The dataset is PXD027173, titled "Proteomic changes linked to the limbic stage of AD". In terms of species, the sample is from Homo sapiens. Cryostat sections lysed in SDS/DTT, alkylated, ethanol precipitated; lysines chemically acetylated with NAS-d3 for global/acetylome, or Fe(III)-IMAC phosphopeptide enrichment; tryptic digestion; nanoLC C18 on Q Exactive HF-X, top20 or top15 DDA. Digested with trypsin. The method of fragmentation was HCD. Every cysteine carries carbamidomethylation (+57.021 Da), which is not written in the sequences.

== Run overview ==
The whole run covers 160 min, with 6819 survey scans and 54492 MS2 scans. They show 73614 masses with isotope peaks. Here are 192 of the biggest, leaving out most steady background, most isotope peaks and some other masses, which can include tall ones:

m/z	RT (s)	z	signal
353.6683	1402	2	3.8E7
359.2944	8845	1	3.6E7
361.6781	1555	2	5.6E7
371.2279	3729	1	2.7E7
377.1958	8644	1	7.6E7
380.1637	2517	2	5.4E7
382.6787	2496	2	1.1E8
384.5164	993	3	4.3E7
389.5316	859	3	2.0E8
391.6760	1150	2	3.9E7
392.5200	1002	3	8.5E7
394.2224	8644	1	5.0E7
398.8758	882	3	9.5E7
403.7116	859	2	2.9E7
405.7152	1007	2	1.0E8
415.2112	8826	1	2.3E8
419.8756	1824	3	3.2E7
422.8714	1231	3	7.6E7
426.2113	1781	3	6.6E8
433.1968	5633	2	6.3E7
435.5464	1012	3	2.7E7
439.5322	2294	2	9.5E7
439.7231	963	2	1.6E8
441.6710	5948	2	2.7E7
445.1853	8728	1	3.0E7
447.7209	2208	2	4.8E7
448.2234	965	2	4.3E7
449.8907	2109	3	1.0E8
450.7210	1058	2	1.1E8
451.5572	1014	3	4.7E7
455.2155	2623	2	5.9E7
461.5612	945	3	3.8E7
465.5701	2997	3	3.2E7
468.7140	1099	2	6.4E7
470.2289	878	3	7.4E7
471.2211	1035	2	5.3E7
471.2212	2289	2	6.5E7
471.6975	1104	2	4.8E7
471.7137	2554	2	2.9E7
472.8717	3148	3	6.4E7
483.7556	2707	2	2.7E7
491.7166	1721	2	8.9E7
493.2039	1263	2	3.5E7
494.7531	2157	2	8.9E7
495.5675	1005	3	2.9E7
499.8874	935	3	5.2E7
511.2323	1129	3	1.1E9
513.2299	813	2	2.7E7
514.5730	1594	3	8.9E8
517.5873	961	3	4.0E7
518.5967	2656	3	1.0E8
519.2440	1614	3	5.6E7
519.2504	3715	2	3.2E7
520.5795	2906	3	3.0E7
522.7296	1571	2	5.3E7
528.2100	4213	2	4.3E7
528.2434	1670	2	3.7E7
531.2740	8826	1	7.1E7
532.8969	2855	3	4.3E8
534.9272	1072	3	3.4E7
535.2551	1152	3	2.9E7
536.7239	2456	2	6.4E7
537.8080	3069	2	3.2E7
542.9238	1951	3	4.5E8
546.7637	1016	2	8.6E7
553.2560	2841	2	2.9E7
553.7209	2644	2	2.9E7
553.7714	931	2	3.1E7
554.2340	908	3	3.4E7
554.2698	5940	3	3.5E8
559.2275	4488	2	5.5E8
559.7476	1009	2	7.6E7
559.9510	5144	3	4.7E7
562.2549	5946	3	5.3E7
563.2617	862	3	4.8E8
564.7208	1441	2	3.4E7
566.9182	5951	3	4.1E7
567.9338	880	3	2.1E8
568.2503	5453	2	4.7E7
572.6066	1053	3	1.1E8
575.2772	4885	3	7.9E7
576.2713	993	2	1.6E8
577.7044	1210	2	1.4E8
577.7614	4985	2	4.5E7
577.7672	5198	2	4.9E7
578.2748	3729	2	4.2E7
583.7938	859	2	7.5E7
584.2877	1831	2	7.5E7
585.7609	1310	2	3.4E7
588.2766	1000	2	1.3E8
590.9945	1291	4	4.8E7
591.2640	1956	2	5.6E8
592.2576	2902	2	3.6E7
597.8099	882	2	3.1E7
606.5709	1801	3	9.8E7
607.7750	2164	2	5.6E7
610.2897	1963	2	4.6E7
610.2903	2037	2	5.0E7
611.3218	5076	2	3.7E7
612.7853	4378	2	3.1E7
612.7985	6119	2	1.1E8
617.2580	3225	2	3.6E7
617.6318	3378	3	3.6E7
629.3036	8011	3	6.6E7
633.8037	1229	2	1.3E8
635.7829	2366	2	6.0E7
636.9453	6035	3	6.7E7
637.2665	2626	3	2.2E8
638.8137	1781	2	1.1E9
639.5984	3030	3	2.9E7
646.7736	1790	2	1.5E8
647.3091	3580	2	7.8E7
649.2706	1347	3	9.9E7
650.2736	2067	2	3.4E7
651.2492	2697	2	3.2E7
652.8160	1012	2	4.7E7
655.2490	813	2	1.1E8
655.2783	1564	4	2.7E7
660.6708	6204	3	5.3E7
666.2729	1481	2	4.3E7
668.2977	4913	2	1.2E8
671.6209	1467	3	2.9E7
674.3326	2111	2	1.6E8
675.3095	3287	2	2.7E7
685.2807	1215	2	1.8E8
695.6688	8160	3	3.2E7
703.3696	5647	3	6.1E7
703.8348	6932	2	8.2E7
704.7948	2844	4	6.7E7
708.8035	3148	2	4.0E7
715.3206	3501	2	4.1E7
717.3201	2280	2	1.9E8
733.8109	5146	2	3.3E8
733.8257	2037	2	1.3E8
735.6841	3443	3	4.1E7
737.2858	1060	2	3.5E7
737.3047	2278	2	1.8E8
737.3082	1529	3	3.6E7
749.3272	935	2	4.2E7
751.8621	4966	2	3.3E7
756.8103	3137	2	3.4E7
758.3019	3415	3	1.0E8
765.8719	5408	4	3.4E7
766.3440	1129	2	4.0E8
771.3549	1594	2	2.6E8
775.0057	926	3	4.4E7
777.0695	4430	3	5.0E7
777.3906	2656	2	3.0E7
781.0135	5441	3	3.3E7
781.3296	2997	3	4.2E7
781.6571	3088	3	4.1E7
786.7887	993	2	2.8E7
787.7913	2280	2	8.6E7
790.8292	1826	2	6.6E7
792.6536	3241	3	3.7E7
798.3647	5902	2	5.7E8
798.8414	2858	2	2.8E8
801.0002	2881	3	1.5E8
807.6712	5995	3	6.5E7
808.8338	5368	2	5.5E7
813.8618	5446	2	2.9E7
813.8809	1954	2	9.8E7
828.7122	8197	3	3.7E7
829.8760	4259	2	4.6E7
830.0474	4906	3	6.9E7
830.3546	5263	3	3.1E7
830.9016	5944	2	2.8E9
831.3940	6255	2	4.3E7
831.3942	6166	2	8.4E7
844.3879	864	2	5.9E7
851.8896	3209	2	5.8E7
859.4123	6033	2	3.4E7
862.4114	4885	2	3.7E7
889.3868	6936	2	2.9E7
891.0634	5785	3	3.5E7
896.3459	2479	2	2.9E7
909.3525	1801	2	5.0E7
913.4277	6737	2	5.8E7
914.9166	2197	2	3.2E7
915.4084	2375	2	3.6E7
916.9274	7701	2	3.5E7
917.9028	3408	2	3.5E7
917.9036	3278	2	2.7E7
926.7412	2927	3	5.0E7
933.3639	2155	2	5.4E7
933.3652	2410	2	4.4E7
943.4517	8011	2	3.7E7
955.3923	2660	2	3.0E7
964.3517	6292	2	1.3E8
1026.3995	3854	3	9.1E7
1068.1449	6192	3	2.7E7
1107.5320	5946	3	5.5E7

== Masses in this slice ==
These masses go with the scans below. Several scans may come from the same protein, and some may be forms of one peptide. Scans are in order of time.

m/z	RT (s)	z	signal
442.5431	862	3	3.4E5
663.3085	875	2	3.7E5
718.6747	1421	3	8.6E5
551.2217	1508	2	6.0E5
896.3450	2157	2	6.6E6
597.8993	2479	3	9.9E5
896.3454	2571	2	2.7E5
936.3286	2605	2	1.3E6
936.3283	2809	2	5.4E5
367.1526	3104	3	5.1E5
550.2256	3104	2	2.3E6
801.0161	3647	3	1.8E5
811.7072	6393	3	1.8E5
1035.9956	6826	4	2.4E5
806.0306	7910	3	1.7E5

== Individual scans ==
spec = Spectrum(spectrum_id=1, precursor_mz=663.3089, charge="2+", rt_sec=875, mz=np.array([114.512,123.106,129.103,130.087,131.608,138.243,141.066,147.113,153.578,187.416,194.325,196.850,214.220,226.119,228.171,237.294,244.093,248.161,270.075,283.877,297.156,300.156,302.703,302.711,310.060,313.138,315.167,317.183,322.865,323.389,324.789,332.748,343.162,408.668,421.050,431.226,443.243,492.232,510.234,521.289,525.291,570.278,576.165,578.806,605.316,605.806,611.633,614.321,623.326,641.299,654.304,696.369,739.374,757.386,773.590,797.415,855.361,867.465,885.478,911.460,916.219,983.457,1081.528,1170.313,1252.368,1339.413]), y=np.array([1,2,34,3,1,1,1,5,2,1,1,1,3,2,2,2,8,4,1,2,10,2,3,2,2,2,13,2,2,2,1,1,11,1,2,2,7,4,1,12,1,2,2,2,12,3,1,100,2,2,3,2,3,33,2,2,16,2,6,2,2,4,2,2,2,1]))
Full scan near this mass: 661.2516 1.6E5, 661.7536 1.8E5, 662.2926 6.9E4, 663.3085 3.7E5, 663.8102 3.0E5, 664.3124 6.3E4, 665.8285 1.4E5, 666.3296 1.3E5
Rank 1: ADGVKPQTNS(+79.97)TK
Match probability: 0.95
Other contenders: none in contention
Protein: Calcium/calmodulin-dependent protein kinase type II subunit beta (CAMK2B, Q13554)
Identified fragments:
147.113: y_1+
248.161: y_2+
855.361: y_7+
983.457: y_8+
492.232: y_8++
570.278: y_10++
244.093: b_3+
343.162: b_4+
696.369: b_7+
797.415: b_8+
911.460: b_9+
129.103: y_1-H2O+
130.087: y_1-NH3+
317.183: y_3-H3PO4+
431.226: y_4-H3PO4+
757.386: y_7-H3PO4+
885.478: y_8-H3PO4+
443.243: y_8-H3PO4++
521.289: y_10-H3PO4++
578.806: y_11-H3PO4++
1081.528: b_11-H3PO4+
315.167: a_4+
614.321: precursor-H3PO4++
654.304: precursor-H2O++
226.119: int(PQ)
228.171: int(VK)

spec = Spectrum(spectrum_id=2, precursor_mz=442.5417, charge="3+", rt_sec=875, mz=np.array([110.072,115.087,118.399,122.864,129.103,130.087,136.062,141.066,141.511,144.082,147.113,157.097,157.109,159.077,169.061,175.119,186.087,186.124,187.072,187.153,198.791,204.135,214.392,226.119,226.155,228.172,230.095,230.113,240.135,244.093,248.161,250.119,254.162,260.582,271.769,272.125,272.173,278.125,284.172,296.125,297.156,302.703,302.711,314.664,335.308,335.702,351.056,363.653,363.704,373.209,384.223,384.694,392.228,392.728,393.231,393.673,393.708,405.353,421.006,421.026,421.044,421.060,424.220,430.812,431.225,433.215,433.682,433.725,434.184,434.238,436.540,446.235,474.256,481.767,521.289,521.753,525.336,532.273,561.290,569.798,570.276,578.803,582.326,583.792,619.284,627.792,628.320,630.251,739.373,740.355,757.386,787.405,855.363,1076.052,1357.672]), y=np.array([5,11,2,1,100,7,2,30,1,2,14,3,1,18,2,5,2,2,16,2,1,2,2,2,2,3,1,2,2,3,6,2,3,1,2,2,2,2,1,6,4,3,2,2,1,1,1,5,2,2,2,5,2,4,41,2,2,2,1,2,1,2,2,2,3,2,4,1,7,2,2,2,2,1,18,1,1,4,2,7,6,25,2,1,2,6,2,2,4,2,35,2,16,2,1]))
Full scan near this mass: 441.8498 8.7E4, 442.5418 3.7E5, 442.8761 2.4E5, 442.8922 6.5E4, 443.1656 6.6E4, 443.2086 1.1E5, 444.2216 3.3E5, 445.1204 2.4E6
The same neutral mass as scan 1, at another charge and at about the same time. Recurring here: scan 1's b_3+, y_1+, y_2+, y_7+ and y_10++.
Rank 1: ADGVKPQTNS(+79.97)TK
Match probability: 0.80
Other contenders: ADGVKPQT(+79.97)NSTK (0.20)
Protein: Calcium/calmodulin-dependent protein kinase type II subunit beta (CAMK2B, Q13554)
Identified fragments for the first candidate:
147.113: y_1+
248.161: y_2+
630.251: y_5+
855.363: y_7+
570.276: y_10++
627.792: y_11++
187.072: b_2+
244.093: b_3+
129.103: y_1-H2O+
130.087: y_1-NH3+
431.225: y_4-H3PO4+
532.273: y_5-H3PO4+
757.386: y_7-H3PO4+
521.289: y_10-H3PO4++
578.803: y_11-H3PO4++
619.284: y_11-NH3++
169.061: b_2-H2O+
159.077: a_2+
436.540: precursor-H2O+++
272.125: int(DGV)

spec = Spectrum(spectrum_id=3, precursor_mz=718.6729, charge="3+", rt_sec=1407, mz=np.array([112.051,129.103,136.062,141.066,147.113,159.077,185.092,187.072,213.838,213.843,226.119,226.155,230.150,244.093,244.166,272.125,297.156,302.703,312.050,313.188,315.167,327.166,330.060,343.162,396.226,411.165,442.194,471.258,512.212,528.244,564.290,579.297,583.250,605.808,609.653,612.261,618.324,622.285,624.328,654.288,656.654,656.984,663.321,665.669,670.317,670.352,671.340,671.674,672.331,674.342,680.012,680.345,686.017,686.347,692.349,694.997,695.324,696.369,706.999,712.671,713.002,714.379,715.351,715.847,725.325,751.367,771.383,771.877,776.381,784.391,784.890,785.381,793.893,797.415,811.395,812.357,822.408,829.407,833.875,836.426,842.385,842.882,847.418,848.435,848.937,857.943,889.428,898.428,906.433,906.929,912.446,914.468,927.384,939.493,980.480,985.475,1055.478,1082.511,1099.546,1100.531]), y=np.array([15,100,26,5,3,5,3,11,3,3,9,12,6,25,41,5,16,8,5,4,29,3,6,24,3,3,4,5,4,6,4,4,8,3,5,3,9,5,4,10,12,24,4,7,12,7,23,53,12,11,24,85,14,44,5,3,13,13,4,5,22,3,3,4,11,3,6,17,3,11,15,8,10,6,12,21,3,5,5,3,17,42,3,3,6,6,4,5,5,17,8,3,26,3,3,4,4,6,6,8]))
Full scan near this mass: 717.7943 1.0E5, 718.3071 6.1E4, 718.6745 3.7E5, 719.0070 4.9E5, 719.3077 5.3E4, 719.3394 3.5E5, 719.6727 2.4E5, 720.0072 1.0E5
Against scan 1, the neutral mass is about 828.39 Da heavier. Recurring here: scan 1's b_3+, b_4+, b_7+, b_8+ and y_1+. Shifted by that mass, divided by the ion's charge: that scan's y_8++ to 906.433 (y_17++ here).
Rank 1: ADGVKPQTNSTKN(+0.98)SAAATS(+79.97)PK
Match probability: 0.90
Other contenders: none in contention
Protein: Calcium/calmodulin-dependent protein kinase type II subunit beta (CAMK2B, Q13554)
Identified fragments:
147.113: y_1+
244.166: y_2+
411.165: y_3+
512.212: y_4+
583.250: y_5+
654.288: y_6+
725.325: y_7+
812.357: y_8+
927.384: y_9+
1055.478: y_10+
528.244: y_10++
622.285: y_12++
842.385: y_16++
906.433: y_17++
656.654: y_19+++
694.997: y_20+++
187.072: b_2+
244.093: b_3+
343.162: b_4+
471.258: b_5+
696.369: b_7+
797.415: b_8+
1099.546: b_11+
715.351: b_14++
129.103: y_1-H2O+
226.155: y_2-H2O+
313.188: y_3-H3PO4+
714.379: y_8-H3PO4+
829.407: y_9-H3PO4+
833.875: y_16-NH3++
980.480: b_10-H2O+
1082.511: b_11-NH3+
605.808: b_12-NH3++
663.321: b_13-NH3++
159.077: a_2+
315.167: a_4+
686.017: precursor-H3PO4+++
712.671: precursor-H2O+++
713.002: precursor-NH3+++
272.125: int(DGV)
327.166: int(PQT)
656.984: y_19+++ M+1
715.847: b_14++ M+1

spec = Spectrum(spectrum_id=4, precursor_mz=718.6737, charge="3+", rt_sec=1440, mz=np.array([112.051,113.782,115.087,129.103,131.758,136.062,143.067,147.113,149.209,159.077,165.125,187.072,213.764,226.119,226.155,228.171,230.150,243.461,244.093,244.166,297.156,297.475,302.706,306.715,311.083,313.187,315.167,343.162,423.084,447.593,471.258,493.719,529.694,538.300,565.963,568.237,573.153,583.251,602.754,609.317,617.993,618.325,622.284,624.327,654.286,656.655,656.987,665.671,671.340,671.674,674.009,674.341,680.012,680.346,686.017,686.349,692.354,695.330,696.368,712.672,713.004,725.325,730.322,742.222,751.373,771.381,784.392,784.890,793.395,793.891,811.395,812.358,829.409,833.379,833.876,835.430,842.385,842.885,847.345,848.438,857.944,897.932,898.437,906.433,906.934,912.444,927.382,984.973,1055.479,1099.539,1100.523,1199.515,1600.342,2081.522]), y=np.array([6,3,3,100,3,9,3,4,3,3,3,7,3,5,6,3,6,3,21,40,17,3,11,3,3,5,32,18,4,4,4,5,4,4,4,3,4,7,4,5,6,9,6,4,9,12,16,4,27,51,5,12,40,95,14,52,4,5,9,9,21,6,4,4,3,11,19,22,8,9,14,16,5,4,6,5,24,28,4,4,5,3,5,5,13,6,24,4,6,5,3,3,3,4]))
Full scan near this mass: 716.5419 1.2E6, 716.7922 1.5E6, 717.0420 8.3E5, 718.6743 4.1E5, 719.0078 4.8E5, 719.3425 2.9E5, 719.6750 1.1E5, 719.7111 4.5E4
The same precursor as scan 3. A modification may sit on another residue here, which would move the fragments between the two sites. The peaks in common include that scan's y_7+, y_8+, y_9+, y_10+, y_12++, y_16++, y_17++ and y_19+++.
Rank 1: ADGVKPQTNSTKN(+0.98)SAAAT(+79.97)SPK
Match probability: 0.90
Other contenders: none in contention
Protein: Calcium/calmodulin-dependent protein kinase type II subunit beta (CAMK2B, Q13554)
Identified fragments:
147.113: y_1+
244.166: y_2+
583.251: y_5+
654.286: y_6+
725.325: y_7+
812.358: y_8+
927.382: y_9+
1055.479: y_10+
622.284: y_12++
842.385: y_16++
906.433: y_17++
656.655: y_19+++
187.072: b_2+
244.093: b_3+
343.162: b_4+
471.258: b_5+
696.368: b_7+
1099.539: b_11+
129.103: y_1-H2O+
226.155: y_2-H2O+
313.187: y_3-H2O+
829.409: y_9-H3PO4+
793.395: y_16-H3PO4++
833.379: y_16-H2O++
833.876: y_16-NH3++
906.934: b_19-H3PO4++
159.077: a_2+
315.167: a_4+
686.017: precursor-H3PO4+++
712.672: precursor-H2O+++
713.004: precursor-NH3+++
656.987: y_19+++ M+1
793.891: y_16-H3PO4++ M+1
842.885: y_16++ M+1

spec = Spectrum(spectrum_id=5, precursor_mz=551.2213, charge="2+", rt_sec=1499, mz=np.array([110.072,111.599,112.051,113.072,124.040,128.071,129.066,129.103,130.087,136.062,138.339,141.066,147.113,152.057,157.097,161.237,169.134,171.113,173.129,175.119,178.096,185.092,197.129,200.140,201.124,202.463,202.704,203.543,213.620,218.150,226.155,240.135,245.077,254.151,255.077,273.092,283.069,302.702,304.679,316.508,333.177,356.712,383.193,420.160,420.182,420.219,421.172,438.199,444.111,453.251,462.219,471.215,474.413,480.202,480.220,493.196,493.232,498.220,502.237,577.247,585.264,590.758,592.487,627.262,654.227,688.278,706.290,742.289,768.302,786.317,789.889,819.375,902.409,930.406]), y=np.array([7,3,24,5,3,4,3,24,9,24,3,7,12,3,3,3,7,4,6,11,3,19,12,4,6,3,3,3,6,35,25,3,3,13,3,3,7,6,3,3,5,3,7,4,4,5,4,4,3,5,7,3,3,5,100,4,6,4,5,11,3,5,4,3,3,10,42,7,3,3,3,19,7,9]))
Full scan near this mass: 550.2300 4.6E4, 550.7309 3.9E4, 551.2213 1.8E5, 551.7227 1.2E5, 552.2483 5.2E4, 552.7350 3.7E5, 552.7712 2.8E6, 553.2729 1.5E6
Rank 1: TT(+79.97)IEDEDAK
Match probability: 0.60
Other contenders: T(+79.97)TIEDEDAK (0.35)
Protein: Calcium/calmodulin-dependent protein kinase type II subunit beta (CAMK2B, Q13554)
Identified fragments for the first candidate:
147.113: y_1+
218.150: y_2+
333.177: y_3+
462.219: y_4+
577.247: y_5+
706.290: y_6+
819.375: y_7+
283.069: b_2+
129.103: y_1-H2O+
130.087: y_1-NH3+
200.140: y_2-H2O+
201.124: y_2-NH3+
688.278: y_6-H2O+
902.409: y_8-H3PO4+
185.092: b_2-H3PO4+
786.317: b_7-H3PO4+
255.077: a_2+
502.237: precursor-H3PO4++

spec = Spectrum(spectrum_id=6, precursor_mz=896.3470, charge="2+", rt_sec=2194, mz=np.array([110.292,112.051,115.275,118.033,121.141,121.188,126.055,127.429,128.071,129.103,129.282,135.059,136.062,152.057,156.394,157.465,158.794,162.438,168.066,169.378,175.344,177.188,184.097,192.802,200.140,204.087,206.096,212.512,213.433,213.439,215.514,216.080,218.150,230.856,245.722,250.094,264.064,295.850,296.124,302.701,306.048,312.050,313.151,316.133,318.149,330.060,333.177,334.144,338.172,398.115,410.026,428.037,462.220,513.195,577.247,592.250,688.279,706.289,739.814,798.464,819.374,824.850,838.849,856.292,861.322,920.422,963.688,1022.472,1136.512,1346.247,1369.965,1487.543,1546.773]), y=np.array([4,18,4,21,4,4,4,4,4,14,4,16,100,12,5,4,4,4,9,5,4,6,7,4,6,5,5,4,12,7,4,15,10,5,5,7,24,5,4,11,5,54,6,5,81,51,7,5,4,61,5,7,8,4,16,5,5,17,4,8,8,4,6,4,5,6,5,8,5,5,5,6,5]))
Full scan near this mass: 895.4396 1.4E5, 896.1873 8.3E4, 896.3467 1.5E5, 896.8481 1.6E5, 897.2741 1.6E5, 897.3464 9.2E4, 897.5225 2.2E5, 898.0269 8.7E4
Rank 1: ESSDS(+79.97)ANTTIEDEDAK
Match probability: 0.60
Other contenders: ESS(+79.97)DSANTTIEDEDAK (0.10); ES(+79.97)SDSANTTIEDEDAK (0.10); ESSDSANT(+79.97)TIEDEDAK (0.10)
Protein: Calcium/calmodulin-dependent protein kinase type II subunit beta (CAMK2B, Q13554)
Identified fragments for the first candidate:
218.150: y_2+
333.177: y_3+
462.220: y_4+
577.247: y_5+
706.289: y_6+
819.374: y_7+
920.422: y_8+
129.103: y_1-H2O+
200.140: y_2-H2O+
688.279: y_6-H2O+

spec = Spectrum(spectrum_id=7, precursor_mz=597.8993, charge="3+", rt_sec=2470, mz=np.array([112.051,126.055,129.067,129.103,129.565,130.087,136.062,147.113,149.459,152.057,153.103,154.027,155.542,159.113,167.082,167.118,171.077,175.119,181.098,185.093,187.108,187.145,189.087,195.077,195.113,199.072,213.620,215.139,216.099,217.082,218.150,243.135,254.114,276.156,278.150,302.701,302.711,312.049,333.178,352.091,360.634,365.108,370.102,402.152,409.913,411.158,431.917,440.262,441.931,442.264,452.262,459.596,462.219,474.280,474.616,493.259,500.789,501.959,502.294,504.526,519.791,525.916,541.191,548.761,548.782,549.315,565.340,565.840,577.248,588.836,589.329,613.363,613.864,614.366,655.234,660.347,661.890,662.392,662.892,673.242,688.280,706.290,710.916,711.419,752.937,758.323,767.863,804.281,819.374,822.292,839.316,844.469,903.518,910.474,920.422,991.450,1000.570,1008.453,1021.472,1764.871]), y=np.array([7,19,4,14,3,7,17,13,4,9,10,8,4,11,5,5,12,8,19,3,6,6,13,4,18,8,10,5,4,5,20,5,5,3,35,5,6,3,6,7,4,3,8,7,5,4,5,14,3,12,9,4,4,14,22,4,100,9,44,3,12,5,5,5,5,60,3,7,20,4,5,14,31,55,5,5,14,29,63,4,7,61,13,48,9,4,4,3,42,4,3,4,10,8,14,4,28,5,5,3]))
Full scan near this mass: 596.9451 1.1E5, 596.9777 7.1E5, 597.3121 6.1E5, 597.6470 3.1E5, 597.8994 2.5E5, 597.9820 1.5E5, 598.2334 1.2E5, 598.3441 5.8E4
Rank 1: ESSDS(+79.97)ANTTIEDEDAK
Match probability: 0.70
Other contenders: ESS(+79.97)DSANTTIEDEDAK (0.25)
Protein: Calcium/calmodulin-dependent protein kinase type II subunit beta (CAMK2B, Q13554)
Identified fragments for the first candidate:
147.113: y_1+
218.150: y_2+
333.178: y_3+
462.219: y_4+
577.248: y_5+
706.290: y_6+
819.374: y_7+
920.422: y_8+
1021.472: y_9+
217.082: b_2+
129.103: y_1-H2O+
130.087: y_1-NH3+
688.280: y_6-H2O+
199.072: b_2-H2O+
673.242: b_7-H3PO4+
189.087: a_2+

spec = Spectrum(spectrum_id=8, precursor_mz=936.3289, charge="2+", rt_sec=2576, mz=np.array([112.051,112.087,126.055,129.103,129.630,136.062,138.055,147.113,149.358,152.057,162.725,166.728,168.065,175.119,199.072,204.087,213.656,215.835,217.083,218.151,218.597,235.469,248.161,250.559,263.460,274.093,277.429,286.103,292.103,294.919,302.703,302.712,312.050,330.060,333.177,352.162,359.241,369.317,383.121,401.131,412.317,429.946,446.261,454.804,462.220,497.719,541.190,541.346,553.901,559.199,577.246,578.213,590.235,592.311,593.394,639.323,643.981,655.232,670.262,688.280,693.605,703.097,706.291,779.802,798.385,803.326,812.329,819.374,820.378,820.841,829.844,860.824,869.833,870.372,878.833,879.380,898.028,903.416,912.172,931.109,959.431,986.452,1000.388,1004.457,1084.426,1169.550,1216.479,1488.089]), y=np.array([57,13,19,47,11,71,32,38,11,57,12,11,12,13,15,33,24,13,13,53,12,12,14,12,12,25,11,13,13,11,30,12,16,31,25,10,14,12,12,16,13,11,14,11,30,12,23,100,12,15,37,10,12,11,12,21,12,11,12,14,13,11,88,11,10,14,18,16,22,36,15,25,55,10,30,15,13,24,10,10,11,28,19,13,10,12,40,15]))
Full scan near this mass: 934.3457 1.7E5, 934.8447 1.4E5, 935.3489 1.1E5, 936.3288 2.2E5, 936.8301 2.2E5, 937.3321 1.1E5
Rank 1: ESSDS(+79.97)ANTT(+79.97)IEDEDAK
Match probability: 0.50
Other contenders: ESSDS(+79.97)ANT(+79.97)TIEDEDAK (0.15); ESS(+79.97)DSANTT(+79.97)IEDEDAK (0.15); ESSDSANT(+79.97)T(+79.97)IEDEDAK (0.10)
Protein: Calcium/calmodulin-dependent protein kinase type II subunit beta (CAMK2B, Q13554)
Identified fragments for the first candidate:
147.113: y_1+
218.151: y_2+
333.177: y_3+
462.220: y_4+
577.246: y_5+
706.291: y_6+
819.374: y_7+
1000.388: y_8+
217.083: b_2+
129.103: y_1-H2O+
688.280: y_6-H2O+
199.072: b_2-H2O+
286.103: b_3-H2O+
401.131: b_4-H2O+
559.199: b_6-H3PO4+

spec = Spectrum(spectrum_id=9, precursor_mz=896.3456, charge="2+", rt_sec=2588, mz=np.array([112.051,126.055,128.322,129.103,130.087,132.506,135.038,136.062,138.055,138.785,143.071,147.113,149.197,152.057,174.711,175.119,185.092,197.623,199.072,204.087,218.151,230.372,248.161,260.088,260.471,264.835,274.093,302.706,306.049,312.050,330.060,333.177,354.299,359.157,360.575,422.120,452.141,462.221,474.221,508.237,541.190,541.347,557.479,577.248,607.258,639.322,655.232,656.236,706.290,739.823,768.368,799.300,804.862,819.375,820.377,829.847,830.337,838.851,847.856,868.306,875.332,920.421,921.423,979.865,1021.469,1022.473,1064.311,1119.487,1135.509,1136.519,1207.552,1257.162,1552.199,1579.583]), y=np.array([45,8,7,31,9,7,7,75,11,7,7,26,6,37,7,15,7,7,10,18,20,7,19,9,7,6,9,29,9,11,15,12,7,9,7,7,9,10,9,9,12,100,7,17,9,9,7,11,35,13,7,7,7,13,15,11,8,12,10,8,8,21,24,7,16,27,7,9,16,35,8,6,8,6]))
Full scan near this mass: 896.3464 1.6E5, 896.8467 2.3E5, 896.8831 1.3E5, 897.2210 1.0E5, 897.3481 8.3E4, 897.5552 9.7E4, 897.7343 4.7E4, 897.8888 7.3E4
Rank 1: ESSDS(+79.97)ANTTIEDEDAK
Match probability: 0.50
Other contenders: ES(+79.97)SDSANTTIEDEDAK (0.25); ESS(+79.97)DSANTTIEDEDAK (0.25)
Protein: Calcium/calmodulin-dependent protein kinase type II subunit beta (CAMK2B, Q13554)
Identified fragments for the first candidate:
147.113: y_1+
218.151: y_2+
333.177: y_3+
462.221: y_4+
577.248: y_5+
706.290: y_6+
819.375: y_7+
920.421: y_8+
1021.469: y_9+
1135.509: y_10+
129.103: y_1-H2O+
130.087: y_1-NH3+
199.072: b_2-H2O+
875.332: b_9-H3PO4+
921.423: y_8+ M+1

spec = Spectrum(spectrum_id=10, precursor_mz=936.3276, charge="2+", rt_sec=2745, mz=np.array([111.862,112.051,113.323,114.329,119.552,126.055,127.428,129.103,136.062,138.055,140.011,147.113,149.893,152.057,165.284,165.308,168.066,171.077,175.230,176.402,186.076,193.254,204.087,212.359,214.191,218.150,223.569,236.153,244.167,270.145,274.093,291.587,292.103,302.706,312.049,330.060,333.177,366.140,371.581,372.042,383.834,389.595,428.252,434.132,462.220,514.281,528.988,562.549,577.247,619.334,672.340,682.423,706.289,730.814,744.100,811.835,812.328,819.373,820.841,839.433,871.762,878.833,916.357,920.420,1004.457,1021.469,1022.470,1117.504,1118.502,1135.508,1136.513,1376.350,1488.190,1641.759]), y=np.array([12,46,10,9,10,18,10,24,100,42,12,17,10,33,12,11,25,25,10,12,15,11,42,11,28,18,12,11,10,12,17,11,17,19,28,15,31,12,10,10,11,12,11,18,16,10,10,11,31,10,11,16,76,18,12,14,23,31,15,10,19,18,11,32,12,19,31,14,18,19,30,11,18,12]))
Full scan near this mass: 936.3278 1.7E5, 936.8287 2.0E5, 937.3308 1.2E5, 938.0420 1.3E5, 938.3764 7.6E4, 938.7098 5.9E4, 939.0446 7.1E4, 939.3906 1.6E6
Rank 1: ES(+79.97)SDS(+79.97)ANTTIEDEDAK
Match probability: 0.35
Other contenders: ESS(+79.97)DS(+79.97)ANTTIEDEDAK (0.35); ES(+79.97)S(+79.97)DSANTTIEDEDAK (0.25)
Protein: Calcium/calmodulin-dependent protein kinase type II subunit beta (CAMK2B, Q13554)
Identified fragments for the first candidate:
147.113: y_1+
218.150: y_2+
333.177: y_3+
462.220: y_4+
577.247: y_5+
706.289: y_6+
819.373: y_7+
920.420: y_8+
1021.469: y_9+
1135.508: y_10+
129.103: y_1-H2O+
1117.504: y_10-H2O+
1118.502: y_10-H2O+ M+1

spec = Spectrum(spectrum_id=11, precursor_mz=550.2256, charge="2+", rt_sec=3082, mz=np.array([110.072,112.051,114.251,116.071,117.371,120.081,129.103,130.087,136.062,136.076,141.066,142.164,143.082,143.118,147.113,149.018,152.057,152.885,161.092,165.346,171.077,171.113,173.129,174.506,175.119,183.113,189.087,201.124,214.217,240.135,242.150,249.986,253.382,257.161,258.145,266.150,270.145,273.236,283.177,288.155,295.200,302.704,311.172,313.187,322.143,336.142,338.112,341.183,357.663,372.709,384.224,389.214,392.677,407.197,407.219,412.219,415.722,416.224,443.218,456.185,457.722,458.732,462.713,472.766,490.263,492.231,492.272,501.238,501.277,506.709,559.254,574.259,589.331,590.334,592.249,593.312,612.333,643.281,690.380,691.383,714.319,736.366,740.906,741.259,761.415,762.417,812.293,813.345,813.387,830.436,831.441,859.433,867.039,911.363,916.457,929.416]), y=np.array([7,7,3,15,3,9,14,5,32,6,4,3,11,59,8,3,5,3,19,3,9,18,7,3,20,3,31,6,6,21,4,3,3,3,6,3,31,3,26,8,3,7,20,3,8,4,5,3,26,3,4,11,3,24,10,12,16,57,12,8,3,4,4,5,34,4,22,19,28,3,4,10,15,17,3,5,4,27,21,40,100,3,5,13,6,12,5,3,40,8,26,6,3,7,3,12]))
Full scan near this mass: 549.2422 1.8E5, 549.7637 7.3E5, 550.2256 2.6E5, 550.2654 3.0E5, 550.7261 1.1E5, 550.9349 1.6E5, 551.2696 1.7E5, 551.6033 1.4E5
Rank 1: STVAS(+79.97)MMHR
Match probability: 0.99
Other contenders: none in contention
Protein: Calcium/calmodulin-dependent protein kinase type II subunit beta (CAMK2B, Q13554) (or a close relative)
Identified fragments:
175.119: y_1+
443.218: y_3+
574.259: y_4+
741.259: y_5+
812.293: y_6+
911.363: y_7+
456.185: y_7++
506.709: y_8++
189.087: b_2+
288.155: b_3+
643.281: y_5-H3PO4+
322.143: y_5-H3PO4++
714.319: y_6-H3PO4+
357.663: y_6-H3PO4++
813.387: y_7-H3PO4+
407.197: y_7-H3PO4++
457.722: y_8-H3PO4++
171.077: b_2-H2O+
270.145: b_3-H2O+
341.183: b_4-H2O+
559.254: b_6-H3PO4+
161.092: a_2+
501.238: precursor-H3PO4++
338.112: int(VAS(+79.97))
110.072: imm H

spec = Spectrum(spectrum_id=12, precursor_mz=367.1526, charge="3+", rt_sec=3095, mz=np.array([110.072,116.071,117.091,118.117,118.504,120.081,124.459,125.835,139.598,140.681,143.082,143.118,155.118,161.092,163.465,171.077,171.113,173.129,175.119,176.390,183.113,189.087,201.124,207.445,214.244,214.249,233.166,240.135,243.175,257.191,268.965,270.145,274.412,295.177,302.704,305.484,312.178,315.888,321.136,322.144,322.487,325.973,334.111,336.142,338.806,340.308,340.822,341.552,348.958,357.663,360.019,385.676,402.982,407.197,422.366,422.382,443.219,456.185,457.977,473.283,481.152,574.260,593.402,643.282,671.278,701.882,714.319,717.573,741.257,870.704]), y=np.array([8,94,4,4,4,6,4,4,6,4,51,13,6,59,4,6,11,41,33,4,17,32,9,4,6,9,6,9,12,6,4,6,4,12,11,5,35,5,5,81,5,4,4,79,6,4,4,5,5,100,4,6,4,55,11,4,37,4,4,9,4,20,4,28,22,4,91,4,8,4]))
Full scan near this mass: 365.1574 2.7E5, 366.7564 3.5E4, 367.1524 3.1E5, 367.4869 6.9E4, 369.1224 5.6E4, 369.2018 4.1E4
Same neutral mass as scan 11, at another charge and at about the same time. The peaks in common include scan 11's b_2+, y_1+, y_3+, y_4+, y_5+ and y_7++.
Rank 1: STVAS(+79.97)MMHR
Match probability: 0.99
Other contenders: none in contention
Protein: Calcium/calmodulin-dependent protein kinase type II subunit beta (CAMK2B, Q13554) (or a close relative)
Identified fragments:
175.119: y_1+
312.178: y_2+
443.219: y_3+
574.260: y_4+
741.257: y_5+
456.185: y_7++
189.087: b_2+
643.282: y_5-H3PO4+
322.144: y_5-H3PO4++
714.319: y_6-H3PO4+
357.663: y_6-H3PO4++
407.197: y_7-H3PO4++
171.077: b_2-H2O+
270.145: b_3-H2O+
161.092: a_2+
143.118: int(VA-CO)
171.113: int(VA)
173.129: int(TV-CO)
183.113: int(TV-H2O)
201.124: int(TV)
110.072: imm H

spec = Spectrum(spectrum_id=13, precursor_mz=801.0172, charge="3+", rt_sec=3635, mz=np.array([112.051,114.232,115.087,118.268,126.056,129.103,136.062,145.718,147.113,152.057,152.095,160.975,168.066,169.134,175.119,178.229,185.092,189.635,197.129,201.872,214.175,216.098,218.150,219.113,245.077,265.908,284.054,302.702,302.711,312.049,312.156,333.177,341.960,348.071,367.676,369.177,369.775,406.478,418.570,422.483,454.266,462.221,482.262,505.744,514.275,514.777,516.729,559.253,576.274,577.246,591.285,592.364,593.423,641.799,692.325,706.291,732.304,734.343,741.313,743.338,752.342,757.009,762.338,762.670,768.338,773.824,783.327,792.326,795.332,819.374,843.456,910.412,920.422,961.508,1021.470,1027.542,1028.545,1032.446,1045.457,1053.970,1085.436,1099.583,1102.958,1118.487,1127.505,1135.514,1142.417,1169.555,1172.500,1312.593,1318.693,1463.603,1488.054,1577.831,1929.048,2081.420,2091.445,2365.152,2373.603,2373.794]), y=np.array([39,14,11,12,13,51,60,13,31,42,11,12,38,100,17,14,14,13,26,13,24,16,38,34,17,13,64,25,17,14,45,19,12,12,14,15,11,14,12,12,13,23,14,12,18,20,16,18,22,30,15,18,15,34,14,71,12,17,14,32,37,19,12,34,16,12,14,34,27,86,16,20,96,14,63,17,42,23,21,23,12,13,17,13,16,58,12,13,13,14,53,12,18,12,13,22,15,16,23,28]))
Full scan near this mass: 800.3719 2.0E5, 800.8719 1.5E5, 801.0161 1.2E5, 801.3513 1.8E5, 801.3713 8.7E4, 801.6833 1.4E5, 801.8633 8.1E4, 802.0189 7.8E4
Rank 1: PVDGIKES(+79.97)SDSANTTIEDEDAK
Match probability: 0.65
Other contenders: PVDGIKESS(+79.97)DSANTTIEDEDAK (0.30)
Protein: Calcium/calmodulin-dependent protein kinase type II subunit beta (CAMK2B, Q13554)
Identified fragments for the first candidate:
147.113: y_1+
218.150: y_2+
333.177: y_3+
462.221: y_4+
577.246: y_5+
706.291: y_6+
819.374: y_7+
920.422: y_8+
1021.470: y_9+
1135.514: y_10+
1102.958: y_20++
197.129: b_2+
312.156: b_3+
369.177: b_4+
482.262: b_5+
741.313: b_14++
129.103: y_1-H2O+
1118.487: y_10-NH3+
559.253: y_10-H2O++
1053.970: y_20-H3PO4++
505.744: b_10-H3PO4++
641.799: b_13-H3PO4++
1463.603: b_14-H2O+
692.325: b_14-H3PO4++
732.304: b_14-H2O++
783.327: b_15-NH3++
169.134: a_2+
454.266: a_5+

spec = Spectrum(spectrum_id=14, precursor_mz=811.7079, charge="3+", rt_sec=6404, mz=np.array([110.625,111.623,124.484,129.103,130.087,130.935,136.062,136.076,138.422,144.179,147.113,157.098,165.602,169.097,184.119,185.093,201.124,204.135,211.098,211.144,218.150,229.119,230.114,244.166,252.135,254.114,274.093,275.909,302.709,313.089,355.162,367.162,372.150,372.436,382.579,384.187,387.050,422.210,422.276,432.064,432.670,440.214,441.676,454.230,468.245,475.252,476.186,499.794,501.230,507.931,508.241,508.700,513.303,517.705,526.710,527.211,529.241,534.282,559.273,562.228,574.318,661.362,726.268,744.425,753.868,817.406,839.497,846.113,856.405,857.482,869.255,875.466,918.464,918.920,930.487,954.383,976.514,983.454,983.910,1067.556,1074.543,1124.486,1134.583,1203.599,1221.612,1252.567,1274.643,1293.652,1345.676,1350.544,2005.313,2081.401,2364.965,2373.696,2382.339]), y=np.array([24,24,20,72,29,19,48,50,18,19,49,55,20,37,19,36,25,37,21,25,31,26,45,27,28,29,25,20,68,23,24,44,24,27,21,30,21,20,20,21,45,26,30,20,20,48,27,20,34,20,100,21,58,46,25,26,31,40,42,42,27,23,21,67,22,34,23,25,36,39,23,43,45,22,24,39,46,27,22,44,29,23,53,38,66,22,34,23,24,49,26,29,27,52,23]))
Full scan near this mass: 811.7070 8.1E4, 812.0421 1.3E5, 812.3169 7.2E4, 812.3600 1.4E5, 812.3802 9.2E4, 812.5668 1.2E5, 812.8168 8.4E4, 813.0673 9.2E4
Rank 1: QTT(+79.97)APATMSTAASGTTMGLVEQAK
Match probability: 0.50
Other contenders: QTTAPAT(+79.97)MSTAASGTTMGLVEQAK (0.15); QTTAPATMS(+79.97)TAASGTTMGLVEQAK (0.10); QTTAPATMST(+79.97)AASGTTMGLVEQAK (0.05); none of these (0.20)
Protein: Calcium/calmodulin-dependent protein kinase type II subunit beta (CAMK2B, Q13554)
Identified fragments for the first candidate:
147.113: y_1+
218.150: y_2+
475.252: y_4+
574.318: y_5+
744.425: y_7+
875.466: y_8+
976.514: y_9+
1134.583: y_11+
1221.612: y_12+
230.114: b_2+
129.103: y_1-H2O+
130.087: y_1-NH3+
201.124: y_2-NH3+
1203.599: y_12-H2O+
1274.643: y_13-H2O+
1345.676: y_14-H2O+
384.187: b_4-H3PO4+

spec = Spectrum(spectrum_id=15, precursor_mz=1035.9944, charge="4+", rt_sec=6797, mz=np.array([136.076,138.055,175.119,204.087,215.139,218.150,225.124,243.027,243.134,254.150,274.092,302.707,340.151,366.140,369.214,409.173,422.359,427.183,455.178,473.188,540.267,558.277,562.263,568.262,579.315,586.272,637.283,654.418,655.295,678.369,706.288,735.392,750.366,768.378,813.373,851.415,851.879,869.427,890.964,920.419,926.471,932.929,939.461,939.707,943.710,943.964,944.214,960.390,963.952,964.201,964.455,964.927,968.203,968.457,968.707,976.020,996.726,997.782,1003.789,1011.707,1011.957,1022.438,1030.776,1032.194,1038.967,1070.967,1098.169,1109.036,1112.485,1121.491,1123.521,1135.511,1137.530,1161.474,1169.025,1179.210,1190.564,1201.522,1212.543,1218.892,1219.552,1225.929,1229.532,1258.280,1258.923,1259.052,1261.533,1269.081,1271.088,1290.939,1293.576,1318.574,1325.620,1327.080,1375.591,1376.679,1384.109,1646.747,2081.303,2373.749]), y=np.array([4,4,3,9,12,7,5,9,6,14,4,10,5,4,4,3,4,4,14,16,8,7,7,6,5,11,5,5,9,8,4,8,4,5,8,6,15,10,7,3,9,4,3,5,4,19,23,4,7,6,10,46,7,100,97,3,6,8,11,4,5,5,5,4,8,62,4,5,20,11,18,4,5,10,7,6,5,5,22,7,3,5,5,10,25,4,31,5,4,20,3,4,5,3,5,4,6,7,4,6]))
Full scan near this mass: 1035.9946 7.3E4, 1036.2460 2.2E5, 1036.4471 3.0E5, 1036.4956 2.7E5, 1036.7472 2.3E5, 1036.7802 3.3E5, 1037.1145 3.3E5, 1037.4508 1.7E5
Rank 1: GTLPPAALEPQTTVIHNPVDGIKES(+79.97)SDSANTTIEDEDAK
Match probability: 0.25
Other contenders: GTLPPAALEPQTTVIHNPVDGIKESS(+79.97)DSANTTIEDEDAK (0.20); GTLPPAALEPQTTVIHNPVDGIKESSDS(+79.97)ANTTIEDEDAK (0.05); none of these (0.50)
Protein: Calcium/calmodulin-dependent protein kinase type II subunit beta (CAMK2B, Q13554), if the peptide is right
Identified fragments for the first candidate:
218.150: y_2+
706.288: y_6+
920.419: y_8+
1135.511: y_10+
568.262: y_10++
1293.576: y_12+
960.390: y_17++
968.203: y_36++++
369.214: b_4+
254.150: b_3-H2O+

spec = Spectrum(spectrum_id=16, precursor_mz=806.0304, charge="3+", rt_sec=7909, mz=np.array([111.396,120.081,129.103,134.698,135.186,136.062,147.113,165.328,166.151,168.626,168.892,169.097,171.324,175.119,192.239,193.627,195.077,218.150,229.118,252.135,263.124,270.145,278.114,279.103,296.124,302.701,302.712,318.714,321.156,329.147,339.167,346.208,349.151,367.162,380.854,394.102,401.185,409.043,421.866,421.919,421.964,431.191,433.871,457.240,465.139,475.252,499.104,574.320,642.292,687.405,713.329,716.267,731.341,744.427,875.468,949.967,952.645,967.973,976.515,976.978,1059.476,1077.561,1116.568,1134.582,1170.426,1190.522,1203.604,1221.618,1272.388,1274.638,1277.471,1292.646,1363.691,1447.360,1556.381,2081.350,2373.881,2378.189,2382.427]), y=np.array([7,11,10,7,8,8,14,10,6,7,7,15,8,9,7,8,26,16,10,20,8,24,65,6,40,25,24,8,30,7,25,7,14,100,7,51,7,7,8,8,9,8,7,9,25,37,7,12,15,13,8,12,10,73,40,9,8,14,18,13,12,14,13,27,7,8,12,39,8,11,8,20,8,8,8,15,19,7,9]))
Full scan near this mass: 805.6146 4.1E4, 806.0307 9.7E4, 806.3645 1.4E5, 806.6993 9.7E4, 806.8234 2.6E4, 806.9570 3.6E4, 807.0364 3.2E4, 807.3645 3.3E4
Rank 1: (-17.03)-QT(+79.97)TAPATMSTAASGTTMGLVEQAK
Match probability: 0.85
Other contenders: (-17.03)-QTT(+79.97)APATMSTAASGTTMGLVEQAK (0.15)
Protein: Calcium/calmodulin-dependent protein kinase type II subunit beta (CAMK2B, Q13554)
Identified fragments for the first candidate:
147.113: y_1+
218.150: y_2+
346.208: y_3+
475.252: y_4+
574.320: y_5+
687.405: y_6+
744.427: y_7+
875.468: y_8+
976.515: y_9+
1077.561: y_10+
1134.582: y_11+
1221.618: y_12+
1292.646: y_13+
1363.691: y_14+
394.102: b_3+
465.139: b_4+
129.103: y_1-H2O+
457.240: y_4-H2O+
1116.568: y_11-H2O+
1203.604: y_12-H2O+
1274.638: y_13-H2O+
967.973: y_20-NH3++
195.077: b_2-H3PO4+
296.124: b_3-H3PO4+
367.162: b_4-H3PO4+
716.267: b_7-H2O+
169.097: int(AP)
229.118: int(VE)
252.135: int(TAP-H2O)
270.145: int(TAP)
329.147: int(EQA)
401.185: int(PATM)

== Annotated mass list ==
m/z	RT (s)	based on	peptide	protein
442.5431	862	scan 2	ADGVKPQTNS(+79.97)TK (site uncertain)	CAMK2B
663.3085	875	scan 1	ADGVKPQTNS(+79.97)TK	CAMK2B
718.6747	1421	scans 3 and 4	ADGVKPQTNSTKN(+0.98)SAAATS(+79.97)PK	CAMK2B
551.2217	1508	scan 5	TT(+79.97)IEDEDAK (site uncertain)	CAMK2B
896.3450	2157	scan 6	ESSDS(+79.97)ANTTIEDEDAK (site uncertain)	CAMK2B
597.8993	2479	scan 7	ESSDS(+79.97)ANTTIEDEDAK (site uncertain)	CAMK2B
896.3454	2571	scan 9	ESSDS(+79.97)ANTTIEDEDAK (site uncertain)	CAMK2B
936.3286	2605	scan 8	ESSDS(+79.97)ANTT(+79.97)IEDEDAK (site uncertain)	CAMK2B
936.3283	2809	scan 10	ES(+79.97)SDS(+79.97)ANTTIEDEDAK (site uncertain)	CAMK2B
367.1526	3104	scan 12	STVAS(+79.97)MMHR	CAMK2B (or a close relative)
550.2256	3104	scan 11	STVAS(+79.97)MMHR	CAMK2B (or a close relative)
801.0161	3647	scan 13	PVDGIKES(+79.97)SDSANTTIEDEDAK (site uncertain)	CAMK2B
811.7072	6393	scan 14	QTT(+79.97)APATMSTAASGTTMGLVEQAK (site uncertain)	CAMK2B
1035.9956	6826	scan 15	GTLPPAALEPQTTVIHNPVDGIKES(+79.97)SDSANTTIEDEDAK (only a guess)	CAMK2B, if the peptide is right
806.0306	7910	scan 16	(-17.03)-QT(+79.97)TAPATMSTAASGTTMGLVEQAK (site uncertain)	CAMK2B

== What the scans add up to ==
- Scans 1, 2, 3, 4, 5, 6, 7, 8, 9, 10, 11, 12, 13, 14 and 16: 7 peptides of Calcium/calmodulin-dependent protein kinase type II subunit beta (CAMK2B, Q13554). These scans cover residues 276-284, 319-342, 349-369 and 387-408 of its 666 residues. 1 of the peptides could also come from a close relative. Scan 15 may belong here too.